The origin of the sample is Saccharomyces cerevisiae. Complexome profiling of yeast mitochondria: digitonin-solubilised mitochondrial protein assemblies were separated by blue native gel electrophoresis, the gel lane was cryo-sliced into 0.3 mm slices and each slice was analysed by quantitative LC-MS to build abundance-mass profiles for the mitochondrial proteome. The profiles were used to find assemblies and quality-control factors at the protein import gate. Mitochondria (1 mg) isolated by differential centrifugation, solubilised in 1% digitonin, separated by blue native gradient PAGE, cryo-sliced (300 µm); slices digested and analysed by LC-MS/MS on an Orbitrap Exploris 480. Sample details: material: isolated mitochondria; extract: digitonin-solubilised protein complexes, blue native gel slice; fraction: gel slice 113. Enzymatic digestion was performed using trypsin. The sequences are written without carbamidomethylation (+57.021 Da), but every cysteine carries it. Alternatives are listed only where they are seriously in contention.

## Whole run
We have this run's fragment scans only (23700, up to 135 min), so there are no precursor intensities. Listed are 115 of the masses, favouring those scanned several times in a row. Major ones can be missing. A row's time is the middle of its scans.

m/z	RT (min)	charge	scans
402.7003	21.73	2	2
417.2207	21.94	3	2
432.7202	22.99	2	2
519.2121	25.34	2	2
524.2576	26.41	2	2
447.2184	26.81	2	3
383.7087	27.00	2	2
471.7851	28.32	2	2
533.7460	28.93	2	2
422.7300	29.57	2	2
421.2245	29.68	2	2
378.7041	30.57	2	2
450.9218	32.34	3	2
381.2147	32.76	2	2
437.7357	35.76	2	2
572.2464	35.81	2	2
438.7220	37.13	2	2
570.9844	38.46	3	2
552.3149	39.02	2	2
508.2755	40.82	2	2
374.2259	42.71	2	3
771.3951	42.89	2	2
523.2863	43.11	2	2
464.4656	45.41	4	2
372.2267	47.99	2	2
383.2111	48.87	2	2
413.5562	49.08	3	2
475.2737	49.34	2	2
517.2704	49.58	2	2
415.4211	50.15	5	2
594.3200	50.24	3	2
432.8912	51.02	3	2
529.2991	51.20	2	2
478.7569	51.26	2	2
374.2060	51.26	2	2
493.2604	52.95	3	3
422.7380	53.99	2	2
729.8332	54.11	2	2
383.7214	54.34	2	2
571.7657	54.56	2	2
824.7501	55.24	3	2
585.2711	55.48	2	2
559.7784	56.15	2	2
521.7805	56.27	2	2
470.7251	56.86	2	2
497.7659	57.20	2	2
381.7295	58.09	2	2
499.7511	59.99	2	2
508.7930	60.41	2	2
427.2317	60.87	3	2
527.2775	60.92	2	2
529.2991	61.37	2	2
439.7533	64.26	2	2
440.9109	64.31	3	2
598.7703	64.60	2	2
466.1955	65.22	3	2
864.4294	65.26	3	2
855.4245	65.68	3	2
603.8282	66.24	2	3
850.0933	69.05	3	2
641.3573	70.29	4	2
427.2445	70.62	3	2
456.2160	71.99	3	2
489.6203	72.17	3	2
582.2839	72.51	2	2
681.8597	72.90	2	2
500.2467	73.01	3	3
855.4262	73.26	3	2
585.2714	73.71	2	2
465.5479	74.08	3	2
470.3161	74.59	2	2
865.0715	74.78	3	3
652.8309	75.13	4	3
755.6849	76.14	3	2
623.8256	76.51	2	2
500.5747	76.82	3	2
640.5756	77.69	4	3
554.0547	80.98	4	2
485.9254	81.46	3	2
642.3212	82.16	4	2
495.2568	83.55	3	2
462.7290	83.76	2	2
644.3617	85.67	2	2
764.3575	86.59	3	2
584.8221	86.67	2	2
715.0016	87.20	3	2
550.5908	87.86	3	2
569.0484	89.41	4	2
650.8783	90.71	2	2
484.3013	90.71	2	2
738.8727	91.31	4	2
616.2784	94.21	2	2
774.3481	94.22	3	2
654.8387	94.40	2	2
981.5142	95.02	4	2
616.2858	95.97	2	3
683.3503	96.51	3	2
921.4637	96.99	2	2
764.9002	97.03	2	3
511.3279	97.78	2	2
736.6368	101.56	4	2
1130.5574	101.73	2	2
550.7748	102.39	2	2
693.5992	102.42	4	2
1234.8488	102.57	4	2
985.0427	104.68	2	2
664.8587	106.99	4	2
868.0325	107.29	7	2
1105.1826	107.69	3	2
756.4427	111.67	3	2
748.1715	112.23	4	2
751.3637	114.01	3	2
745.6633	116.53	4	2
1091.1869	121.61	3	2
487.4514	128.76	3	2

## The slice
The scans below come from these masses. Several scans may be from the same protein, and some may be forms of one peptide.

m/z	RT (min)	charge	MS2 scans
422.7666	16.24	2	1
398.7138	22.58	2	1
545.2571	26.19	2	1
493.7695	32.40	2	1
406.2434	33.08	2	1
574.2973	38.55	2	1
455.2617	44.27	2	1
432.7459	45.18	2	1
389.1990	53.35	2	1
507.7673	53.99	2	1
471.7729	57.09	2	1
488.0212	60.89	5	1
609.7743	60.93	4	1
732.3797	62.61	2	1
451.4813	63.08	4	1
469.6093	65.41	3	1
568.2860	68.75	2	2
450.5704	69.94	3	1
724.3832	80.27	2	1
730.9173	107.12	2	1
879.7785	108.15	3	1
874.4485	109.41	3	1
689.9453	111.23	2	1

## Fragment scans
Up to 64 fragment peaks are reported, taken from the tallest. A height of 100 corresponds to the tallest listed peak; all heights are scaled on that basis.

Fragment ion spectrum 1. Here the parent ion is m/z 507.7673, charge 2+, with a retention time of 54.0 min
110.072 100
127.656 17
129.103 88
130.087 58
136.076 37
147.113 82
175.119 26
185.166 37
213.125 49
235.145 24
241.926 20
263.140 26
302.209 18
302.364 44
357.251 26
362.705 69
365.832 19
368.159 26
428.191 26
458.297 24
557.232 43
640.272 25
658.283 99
Labelled peaks: y1 +K (147.113); y3 +PL (357.251); y4 +T (458.297); y6(2+) +HE (362.705); b3 +(fo)-YVH (428.191); b4 +E (557.232); b5 +T (658.283); y1-18 (129.103); y1-17 (130.087); b5-18 (640.272); a2 (263.140); int. HET (368.159); imm. H (110.072); imm. Y (136.076)
ID: (fo)-YVHETPLK
Confidence in the match: 85%
From: Probable 2-methylcitrate dehydratase (PDH1, Q12428)

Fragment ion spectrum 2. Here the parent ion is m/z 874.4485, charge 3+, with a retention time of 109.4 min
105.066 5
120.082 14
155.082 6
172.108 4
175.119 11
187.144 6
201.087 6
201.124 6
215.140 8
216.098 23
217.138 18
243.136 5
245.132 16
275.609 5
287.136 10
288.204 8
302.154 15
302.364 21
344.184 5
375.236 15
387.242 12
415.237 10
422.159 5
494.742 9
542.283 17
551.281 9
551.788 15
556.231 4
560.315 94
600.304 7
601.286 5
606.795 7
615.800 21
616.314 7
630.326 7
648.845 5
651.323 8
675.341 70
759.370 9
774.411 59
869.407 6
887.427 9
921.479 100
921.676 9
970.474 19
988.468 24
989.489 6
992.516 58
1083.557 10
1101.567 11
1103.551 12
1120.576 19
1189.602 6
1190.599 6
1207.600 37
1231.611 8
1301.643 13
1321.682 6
Labelled peaks: y1 +R (175.119); y2 +L (288.204); y3 +S (375.236); y5 +GQ (560.315); y6 +D (675.341); y7 +V (774.411); y8 +F (921.479); y9 +A (992.516); y10 +Q (1120.576); y11 +S (1207.600); b2 +ML (245.132); b3 +G (302.154); b4 +L (415.237); b6 +SQ (630.326); b7 +E (759.370); b8 +Q (887.427); b9 +T (988.468); b10 +I (1101.567); b12 +EA (1301.643); y10-17 (1103.551); y10-18(2+) (551.788); y11-18 (1189.602); b9-18 (970.474); b10-18 (1083.557); a2 (217.138); a4 (387.242); int. TI-28 (187.144); int. EA (201.087); int. LS (201.124); int. TI (215.140); int. SQ (216.098); int. SQA (287.136); int. TIE (344.184); imm. F (120.082); y11-18 M+1 (1190.599)
ID: MLGLSQEQTIEALSQAFVDGQSLR
Confidence in the match: 99%
From: Probable 2-methylcitrate dehydratase (PDH1, Q12428)

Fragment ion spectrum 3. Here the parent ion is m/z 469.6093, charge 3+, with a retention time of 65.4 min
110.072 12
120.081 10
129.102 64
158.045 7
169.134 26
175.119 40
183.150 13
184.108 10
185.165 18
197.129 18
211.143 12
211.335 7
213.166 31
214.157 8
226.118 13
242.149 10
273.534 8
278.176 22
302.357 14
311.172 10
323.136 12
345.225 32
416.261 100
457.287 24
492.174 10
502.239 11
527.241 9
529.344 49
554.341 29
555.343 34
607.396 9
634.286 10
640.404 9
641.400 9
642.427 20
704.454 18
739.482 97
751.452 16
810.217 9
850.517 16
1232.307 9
Labelled peaks: y1 +R (175.119); y3 +GL (345.225); y4 +A (416.261); y5 +I (529.344); y6 +L (642.427); y7 +P (739.482); b3 +NPV (311.172); a2 (184.108); int. PV-28 (169.134); int. PL-28 (183.150); int. PV (197.129); int. PL (211.143); int. IAG (242.149)
ID: NPVDNKPLIAGLR
Confidence in the match: 99%
From: Coenzyme Q-binding protein COQ10, mitochondrial (COQ10, Q08058)

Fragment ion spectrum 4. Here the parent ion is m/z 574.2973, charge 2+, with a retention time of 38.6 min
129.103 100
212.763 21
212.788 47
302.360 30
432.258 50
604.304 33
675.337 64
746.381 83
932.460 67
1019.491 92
Labelled peaks: y4 (432.258); y6 +GD (604.304); y7 +A (675.337); y8 +A (746.381); y9 +W (932.460); y10 +S (1019.491)
ID: KSWAAGDAVSR
Confidence in the match: 99%
From: Probable 2-methylcitrate dehydratase (PDH1, Q12428)

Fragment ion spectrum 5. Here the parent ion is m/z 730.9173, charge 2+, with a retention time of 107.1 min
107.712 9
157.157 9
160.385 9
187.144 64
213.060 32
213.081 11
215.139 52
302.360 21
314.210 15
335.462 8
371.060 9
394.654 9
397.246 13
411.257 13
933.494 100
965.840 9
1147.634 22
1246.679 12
Labelled peaks: y7 (933.494); y9 +TL (1147.634); y10 +V (1246.679); b2 +TL (215.139); b3 +V (314.210); b4-18 (397.246); a2 (187.144)
ID: TLVTLPFSIWQR
Confidence in the match: 90%
From: Cytochrome c oxidase assembly protein COX18, mitochondrial (COX18, P53239)

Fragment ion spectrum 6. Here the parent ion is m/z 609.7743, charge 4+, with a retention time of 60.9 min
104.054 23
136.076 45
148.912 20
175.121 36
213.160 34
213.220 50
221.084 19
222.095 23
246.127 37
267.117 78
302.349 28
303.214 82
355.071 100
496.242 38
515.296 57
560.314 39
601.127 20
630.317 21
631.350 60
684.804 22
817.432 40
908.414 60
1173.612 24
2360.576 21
Labelled peaks: y1 +R (175.121); y2 +K (303.214); y4 +PD (515.296); y5 +D (630.317); y16(4+) (496.242); a2 (267.117); imm. M (104.054); imm. Y (136.076)
ID: MYCIEDTHLTQNYHDPDKR
Confidence in the match: 60%
From: Probable 2-methylcitrate dehydratase (PDH1, Q12428), if the peptide is right

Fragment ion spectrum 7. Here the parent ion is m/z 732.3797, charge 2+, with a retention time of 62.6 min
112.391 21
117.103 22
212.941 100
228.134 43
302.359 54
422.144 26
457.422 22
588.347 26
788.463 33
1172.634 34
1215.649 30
Labelled peaks: y5 (588.347); y7 +SI (788.463); b2 +VQ (228.134); y11-64 (1172.634)
ID: VQEAM(ox)TSILNVSR
Confidence in the match: 90%
From: Cytochrome c oxidase assembly protein COX18, mitochondrial (COX18, P53239)

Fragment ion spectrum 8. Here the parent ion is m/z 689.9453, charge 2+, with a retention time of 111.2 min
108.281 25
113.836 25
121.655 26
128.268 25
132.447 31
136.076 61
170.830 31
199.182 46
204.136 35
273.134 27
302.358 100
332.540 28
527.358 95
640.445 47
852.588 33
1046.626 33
Labelled peaks: y2 +GK (204.136); y5 +PLL (527.358); y6 +L (640.445); y8 +VL (852.588); a2 (199.182)
ID: LLNWVLLPLLGK
Confidence in the match: 90%
From: Mitochondrial import protein 2 (MIM2, Q3E798)

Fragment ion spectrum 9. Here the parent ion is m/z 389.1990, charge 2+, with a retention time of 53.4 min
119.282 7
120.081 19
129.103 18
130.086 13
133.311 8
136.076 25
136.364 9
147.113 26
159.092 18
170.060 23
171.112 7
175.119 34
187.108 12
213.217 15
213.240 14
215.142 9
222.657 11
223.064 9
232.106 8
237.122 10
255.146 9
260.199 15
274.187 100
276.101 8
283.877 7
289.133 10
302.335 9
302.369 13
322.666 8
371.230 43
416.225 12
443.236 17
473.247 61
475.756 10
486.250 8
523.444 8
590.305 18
Labelled peaks: no ion series assigned
ID: none found

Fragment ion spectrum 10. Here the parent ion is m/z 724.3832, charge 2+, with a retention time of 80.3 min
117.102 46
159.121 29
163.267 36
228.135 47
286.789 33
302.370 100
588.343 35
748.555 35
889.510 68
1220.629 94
Labelled peaks: y5 (588.343); y8 +TSI (889.510); y11 +EAM (1220.629); b2 +VQ (228.135)
ID: VQEAMTSILNVSR
Confidence in the match: 90%
From: Cytochrome c oxidase assembly protein COX18, mitochondrial (COX18, P53239)

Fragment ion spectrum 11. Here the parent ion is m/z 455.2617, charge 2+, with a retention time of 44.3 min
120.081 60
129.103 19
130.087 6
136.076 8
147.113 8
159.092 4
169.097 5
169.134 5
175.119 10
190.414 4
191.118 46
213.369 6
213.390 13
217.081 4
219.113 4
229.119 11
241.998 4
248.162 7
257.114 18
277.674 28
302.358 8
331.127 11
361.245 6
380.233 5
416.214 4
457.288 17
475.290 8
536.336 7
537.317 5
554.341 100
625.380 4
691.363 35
Labelled peaks: no ion series assigned
ID: none found

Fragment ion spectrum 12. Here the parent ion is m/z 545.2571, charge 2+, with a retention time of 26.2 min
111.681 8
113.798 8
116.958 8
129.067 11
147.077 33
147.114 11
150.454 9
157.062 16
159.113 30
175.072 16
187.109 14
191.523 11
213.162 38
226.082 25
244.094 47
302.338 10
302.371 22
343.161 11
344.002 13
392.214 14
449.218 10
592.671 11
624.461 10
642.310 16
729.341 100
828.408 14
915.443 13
Labelled peaks: y1 +K (147.114); y4 +SSA (392.214); y6 +SY (642.310); y7 +S (729.341); y8 +V (828.408); y9 +S (915.443); b2 +SS (175.072); y9-18(2+) (449.218); b2-18 (157.062); b3-18 (244.094); b4-18 (343.161); a2 (147.077); int. SV-28 (159.113); int. SV (187.109)
ID: SSSVSSYSSAK
Confidence in the match: 99%
From: Small ribosomal subunit protein mS29 (RSM23, Q01163)

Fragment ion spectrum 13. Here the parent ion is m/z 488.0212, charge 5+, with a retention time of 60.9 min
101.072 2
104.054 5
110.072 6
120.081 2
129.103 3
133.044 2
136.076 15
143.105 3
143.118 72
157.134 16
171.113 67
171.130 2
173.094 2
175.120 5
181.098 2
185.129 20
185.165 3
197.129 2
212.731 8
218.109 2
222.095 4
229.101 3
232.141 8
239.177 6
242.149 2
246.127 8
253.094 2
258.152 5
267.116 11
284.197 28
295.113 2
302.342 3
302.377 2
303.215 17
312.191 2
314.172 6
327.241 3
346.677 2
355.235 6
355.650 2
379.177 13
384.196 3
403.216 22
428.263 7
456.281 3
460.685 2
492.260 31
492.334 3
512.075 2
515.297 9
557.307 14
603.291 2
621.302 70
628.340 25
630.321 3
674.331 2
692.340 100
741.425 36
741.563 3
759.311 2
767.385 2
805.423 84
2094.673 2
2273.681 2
Labelled peaks: y1 +R (175.120); y2 +K (303.215); y4 +PD (515.297); y4(2+) (258.152); y5 +D (630.321); y6 +H (767.385); y6(2+) (384.196); b2 +MY (295.113); a2 (267.116); imm. Q (101.072); imm. M (104.054); imm. H (110.072); imm. C(cam) (133.044); imm. Y (136.076)
ID: MYCIEDTHLTQNYHDPDKR
Confidence in the match: 90%
From: Probable 2-methylcitrate dehydratase (PDH1, Q12428)

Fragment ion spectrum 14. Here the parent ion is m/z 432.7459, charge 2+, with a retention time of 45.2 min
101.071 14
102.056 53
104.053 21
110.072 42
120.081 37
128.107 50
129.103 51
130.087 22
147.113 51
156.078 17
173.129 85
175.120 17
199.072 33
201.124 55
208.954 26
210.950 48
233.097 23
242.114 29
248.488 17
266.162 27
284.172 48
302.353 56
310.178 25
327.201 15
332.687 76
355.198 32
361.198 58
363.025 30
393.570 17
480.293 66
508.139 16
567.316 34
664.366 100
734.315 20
Labelled peaks: y1 +K (147.113); y2 +Y (310.178); y5 +GSL (567.316); y6 +P (664.366); y6(2+) (332.687); b2 +VT (201.124); b4 +PG (355.198); y1-18 (129.103); y1-17 (130.087); a2 (173.129); a4 (327.201); int. PGS (242.114)
ID: VTPGSLYK
Confidence in the match: 85%
From: Small ribosomal subunit protein mS29 (RSM23, Q01163)

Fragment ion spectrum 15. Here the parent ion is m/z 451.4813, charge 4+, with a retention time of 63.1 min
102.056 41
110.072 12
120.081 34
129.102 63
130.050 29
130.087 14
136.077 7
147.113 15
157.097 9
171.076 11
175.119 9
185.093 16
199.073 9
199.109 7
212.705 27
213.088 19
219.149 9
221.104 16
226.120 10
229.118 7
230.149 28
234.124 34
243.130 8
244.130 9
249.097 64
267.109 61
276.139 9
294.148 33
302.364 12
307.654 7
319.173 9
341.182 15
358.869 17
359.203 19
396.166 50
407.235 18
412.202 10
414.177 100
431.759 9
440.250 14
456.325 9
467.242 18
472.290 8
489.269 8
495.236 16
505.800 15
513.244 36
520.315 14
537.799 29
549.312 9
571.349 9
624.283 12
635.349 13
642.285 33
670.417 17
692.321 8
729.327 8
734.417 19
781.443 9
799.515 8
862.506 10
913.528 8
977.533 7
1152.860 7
Labelled peaks: y1 +K (147.113); y2 +M(ox) (294.148); y3 +I (407.235); y4 +L (520.315); y5 +D (635.349); y6 +V (734.417); y7 +K (862.506); y7(2+) (431.759); y8 +D (977.533); y8(2+) (489.269); y9(2+) +P (537.799); y9(3+) (358.869); b2 +EH (267.109); b3 +F (414.177); b4 +V (513.244); b5 +E (642.285); b6 +S (729.327); y1-18 (129.102); y1-17 (130.087); y2-64 (230.149); y2-18 (276.139); y5-64 (571.349); y6-64 (670.417); y9-64(2+) (505.800); b2-18 (249.097); b3-18 (396.166); b4-18 (495.236); b5-18 (624.283); a1 (102.056); int. SP-28 (157.097); int. SP (185.093); int. PD (213.088); int. VE (229.118); int. DK (244.130); int. PDK (341.182); int. PDKV (440.250); imm. H (110.072); imm. F (120.081); y9(3+) M+1 (359.203)
ID: EHFVESPDKVDLIM(ox)K
Confidence in the match: 99%
From: Probable 2-methylcitrate dehydratase (PDH1, Q12428)

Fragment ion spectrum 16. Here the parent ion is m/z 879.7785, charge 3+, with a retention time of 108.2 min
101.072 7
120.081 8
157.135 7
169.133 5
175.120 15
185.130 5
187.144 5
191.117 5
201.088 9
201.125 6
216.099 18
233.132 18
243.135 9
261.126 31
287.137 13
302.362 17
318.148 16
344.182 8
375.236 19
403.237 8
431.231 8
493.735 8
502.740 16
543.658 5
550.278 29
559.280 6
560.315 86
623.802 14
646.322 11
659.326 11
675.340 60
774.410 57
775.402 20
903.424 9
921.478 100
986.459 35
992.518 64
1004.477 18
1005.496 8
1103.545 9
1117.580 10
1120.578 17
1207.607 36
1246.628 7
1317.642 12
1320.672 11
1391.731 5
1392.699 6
Against scan 2, the neutral mass is about 15.99 Da heavier. Recurring here: that scan's y3, y5, y6, y7, y8, y9, y10 and y11. Moved by the same mass: that scan's b2 to 261.126, b3 to 318.148, b4 to 431.231, b6 to 646.322, b8 to 903.424.
Labelled peaks: y1 +R (175.120); y3 +SL (375.236); y5 +GQ (560.315); y6 +D (675.340); y7 +V (774.410); y8 +F (921.478); y9 +A (992.518); y10 +Q (1120.578); y11 +S (1207.607); y13 +AL (1391.731); b2 +M(ox)L (261.126); b3 +G (318.148); b4 +L (431.231); b6 +SQ (646.322); b8 +EQ (903.424); b9 +T (1004.477); b12 +IEA (1317.642); y10-17 (1103.545); b9-18 (986.459); a2 (233.132); a4 (403.237); int. AL-28 (157.135); int. AL (185.130); int. EA (201.088); int. LS (201.125); int. SQ (216.099); int. IE (243.135); int. SQA (287.137); int. TIE (344.182); imm. Q (101.072); imm. F (120.081)
ID: M(ox)LGLSQEQTIEALSQAFVDGQSLR
Confidence in the match: 99%
From: Probable 2-methylcitrate dehydratase (PDH1, Q12428)

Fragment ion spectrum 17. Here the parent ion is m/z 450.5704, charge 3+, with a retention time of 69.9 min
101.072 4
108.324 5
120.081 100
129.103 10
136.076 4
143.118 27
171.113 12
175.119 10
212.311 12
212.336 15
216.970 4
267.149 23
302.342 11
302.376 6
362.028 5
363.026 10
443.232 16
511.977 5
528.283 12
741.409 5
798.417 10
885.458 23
Labelled peaks: y1 +R (175.119); y6 (741.409); y7 +G (798.417); y8 +S (885.458); y8(2+) (443.232); y10(2+) +GL (528.283); a2 (267.149); int. GL-28 (143.118); int. GL (171.113); imm. F (120.081)
ID: FFGLSGTNHTIR
Confidence in the match: 90%
From: Coenzyme Q-binding protein COQ10, mitochondrial (COQ10, Q08058)

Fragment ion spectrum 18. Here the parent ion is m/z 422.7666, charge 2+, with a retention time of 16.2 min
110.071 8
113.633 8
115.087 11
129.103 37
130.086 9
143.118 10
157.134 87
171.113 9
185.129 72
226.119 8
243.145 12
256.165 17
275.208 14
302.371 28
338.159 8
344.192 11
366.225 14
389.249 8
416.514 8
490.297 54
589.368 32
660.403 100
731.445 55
Labelled peaks: y2 +KK (275.208); y3 +N (389.249); y4 +T (490.297); y5 +V (589.368); y6 +A (660.403); y7 +A (731.445); y7(2+) (366.225); b2 +LA (185.129); b3 +A (256.165); y1-18 (129.103); y1-17 (130.086); a2 (157.134); int. AV-28 (143.118); int. AV (171.113); int. NK (243.145); int. TNK (344.192)
ID: LAAVTNKK
Confidence in the match: 99%
From: Cytochrome c oxidase assembly protein COX18, mitochondrial (COX18, P53239)

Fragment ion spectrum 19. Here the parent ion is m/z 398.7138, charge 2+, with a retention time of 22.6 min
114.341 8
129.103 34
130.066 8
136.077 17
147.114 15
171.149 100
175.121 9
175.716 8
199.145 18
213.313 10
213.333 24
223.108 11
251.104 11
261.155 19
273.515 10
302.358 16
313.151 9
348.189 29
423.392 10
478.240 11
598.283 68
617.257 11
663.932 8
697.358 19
Labelled peaks: y1 +K (147.114); y2 +N (261.155); y3 +S (348.189); y5 +SY (598.283); y6 +V (697.358); b2 +VV (199.145); y1-18 (129.103); a2 (171.149); int. SY-28 (223.108); int. SY (251.104); imm. Y (136.077)
ID: VVSYSNK
Confidence in the match: 99%
From: Small ribosomal subunit protein mS29 (RSM23, Q01163)

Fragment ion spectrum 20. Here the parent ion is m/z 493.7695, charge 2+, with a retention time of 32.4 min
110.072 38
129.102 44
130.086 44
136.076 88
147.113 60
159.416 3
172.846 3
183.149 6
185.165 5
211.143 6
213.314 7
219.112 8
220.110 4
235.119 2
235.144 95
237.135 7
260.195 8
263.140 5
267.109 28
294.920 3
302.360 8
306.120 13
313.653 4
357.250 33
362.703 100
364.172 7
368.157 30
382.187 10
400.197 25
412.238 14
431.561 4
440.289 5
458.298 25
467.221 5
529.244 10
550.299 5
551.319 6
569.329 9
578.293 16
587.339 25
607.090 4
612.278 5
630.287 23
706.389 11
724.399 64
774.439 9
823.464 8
Compared with scan 1, the neutral mass is about 28.00 Da lighter. The peaks in common include scan 1's y1, y3, y4 and y6(2+). Moved by the same mass: scan 1's b3 to 400.197, b4 to 529.244, b5 to 630.287.
Labelled peaks: y1 +K (147.113); y2 +L (260.195); y3 +P (357.250); y4 +T (458.298); y5 +E (587.339); y6 +H (724.399); y6(2+) (362.703); y7 +V (823.464); y7(2+) (412.238); b2 +YV (263.140); b3 +H (400.197); b4 +E (529.244); b5 +T (630.287); b6(2+) +P (364.172); y1-18 (129.102); y1-17 (130.086); y4-18 (440.289); y5-18 (569.329); y6-18 (706.389); b3-18 (382.187); b5-18 (612.278); a2 (235.144); int. PL-28 (183.149); int. PL (211.143); int. VH (237.135); int. HE (267.109); int. HET (368.157); imm. H (110.072); imm. Y (136.076)
ID: YVHETPLK
Confidence in the match: 99%
From: Probable 2-methylcitrate dehydratase (PDH1, Q12428)

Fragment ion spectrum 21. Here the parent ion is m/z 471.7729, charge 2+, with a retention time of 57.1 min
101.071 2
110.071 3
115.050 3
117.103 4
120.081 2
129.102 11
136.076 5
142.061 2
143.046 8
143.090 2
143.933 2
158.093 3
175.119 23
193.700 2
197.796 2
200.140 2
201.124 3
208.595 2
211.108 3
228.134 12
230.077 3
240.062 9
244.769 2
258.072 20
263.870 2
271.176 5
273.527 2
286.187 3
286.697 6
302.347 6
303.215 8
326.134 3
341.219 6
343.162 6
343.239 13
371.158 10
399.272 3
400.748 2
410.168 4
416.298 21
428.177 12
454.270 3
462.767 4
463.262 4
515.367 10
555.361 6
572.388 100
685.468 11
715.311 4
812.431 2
Labelled peaks: y1 +R (175.119); y2 +K (303.215); y3 +L (416.298); y4 +V (515.367); b4 (428.177); y1-17 (158.093); y2-17 (286.187); y3-17 (399.272); b4-18 (410.168); prec-18(2+) (462.767); prec-17(2+) (463.262)
ID: NSEPVLKR
Confidence in the match: 95%
From: Site-specific recombinase Flp (FLP1, P03870)

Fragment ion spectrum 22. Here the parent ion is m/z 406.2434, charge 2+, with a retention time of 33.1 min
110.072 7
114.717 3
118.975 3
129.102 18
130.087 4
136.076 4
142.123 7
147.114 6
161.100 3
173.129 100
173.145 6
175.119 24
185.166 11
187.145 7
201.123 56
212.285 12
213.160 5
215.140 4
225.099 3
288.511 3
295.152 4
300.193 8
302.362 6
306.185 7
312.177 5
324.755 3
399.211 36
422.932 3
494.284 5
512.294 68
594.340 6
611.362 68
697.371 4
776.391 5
Labelled peaks: y1 +R (175.119); y2 +H (312.177); y3 +S (399.211); y4 +L (512.294); y5 +V (611.362); y5(2+) (306.185); b2 +SL (201.123); b3 +V (300.193); y2-17 (295.152); y4-18 (494.284); y5-17 (594.340); a2 (173.129); int. LV-28 (185.166); int. LV (213.160); int. SH (225.099); imm. H (110.072)
ID: SLVLSHR
Confidence in the match: 99%
From: Small ribosomal subunit protein mS29 (RSM23, Q01163)

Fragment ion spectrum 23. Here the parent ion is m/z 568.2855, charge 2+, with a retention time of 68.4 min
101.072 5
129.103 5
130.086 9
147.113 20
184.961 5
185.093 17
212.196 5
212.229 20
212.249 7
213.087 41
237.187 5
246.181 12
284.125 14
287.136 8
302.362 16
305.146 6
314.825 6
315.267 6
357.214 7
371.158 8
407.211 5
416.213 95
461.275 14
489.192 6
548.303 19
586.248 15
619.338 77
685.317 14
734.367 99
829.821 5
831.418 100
Labelled peaks: no ion series assigned
ID: unassigned

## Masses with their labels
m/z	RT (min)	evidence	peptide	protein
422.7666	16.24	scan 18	LAAVTNKK	COX18
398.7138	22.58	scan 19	VVSYSNK	RSM23
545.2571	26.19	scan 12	SSSVSSYSSAK	RSM23
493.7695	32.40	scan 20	YVHETPLK	PDH1
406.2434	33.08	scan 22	SLVLSHR	RSM23
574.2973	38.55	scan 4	KSWAAGDAVSR	PDH1
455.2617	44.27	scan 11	unknown	-
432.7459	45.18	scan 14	VTPGSLYK	RSM23
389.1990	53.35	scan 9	unknown	-
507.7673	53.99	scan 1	(fo)-YVHETPLK	PDH1
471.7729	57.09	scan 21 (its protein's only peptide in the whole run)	NSEPVLKR	FLP1 (rests on one peptide)
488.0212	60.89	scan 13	MYCIEDTHLTQNYHDPDKR	PDH1
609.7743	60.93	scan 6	MYCIEDTHLTQNYHDPDKR (uncertain)	PDH1, if the peptide is right
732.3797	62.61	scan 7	VQEAM(ox)TSILNVSR	COX18
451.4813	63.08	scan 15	EHFVESPDKVDLIM(ox)K	PDH1
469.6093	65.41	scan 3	NPVDNKPLIAGLR	COQ10
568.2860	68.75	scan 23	unknown	-
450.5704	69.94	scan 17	FFGLSGTNHTIR	COQ10
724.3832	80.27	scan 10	VQEAMTSILNVSR	COX18
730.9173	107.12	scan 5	TLVTLPFSIWQR	COX18
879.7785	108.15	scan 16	M(ox)LGLSQEQTIEALSQAFVDGQSLR	PDH1
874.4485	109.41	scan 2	MLGLSQEQTIEALSQAFVDGQSLR	PDH1
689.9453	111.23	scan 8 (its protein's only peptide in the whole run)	LLNWVLLPLLGK	MIM2 (rests on one peptide)

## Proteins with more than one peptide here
- Scans 1, 2, 4, 13, 15, 16 and 20: 5 peptides of Probable 2-methylcitrate dehydratase (PDH1, Q12428). These scans cover residues 47-54, 214-237, 249-259, 414-432 and 480-494 of its 516 residues. Scan 6 may belong here too.
- Scans 3 and 17: 2 peptides of Coenzyme Q-binding protein COQ10, mitochondrial (COQ10, Q08058). These scans cover residues 31-42 and 85-97 of its 207 residues.
- Scans 5, 7, 10 and 18: 3 peptides of Cytochrome c oxidase assembly protein COX18, mitochondrial (COX18, P53239). These scans cover residues 69-80, 104-111 and 261-273 of its 316 residues.
- Scans 12, 14, 19 and 22: 4 peptides of Small ribosomal subunit protein mS29 (RSM23, Q01163). These scans cover residues 39-49, 51-58, 93-99 and 444-450 of its 450 residues.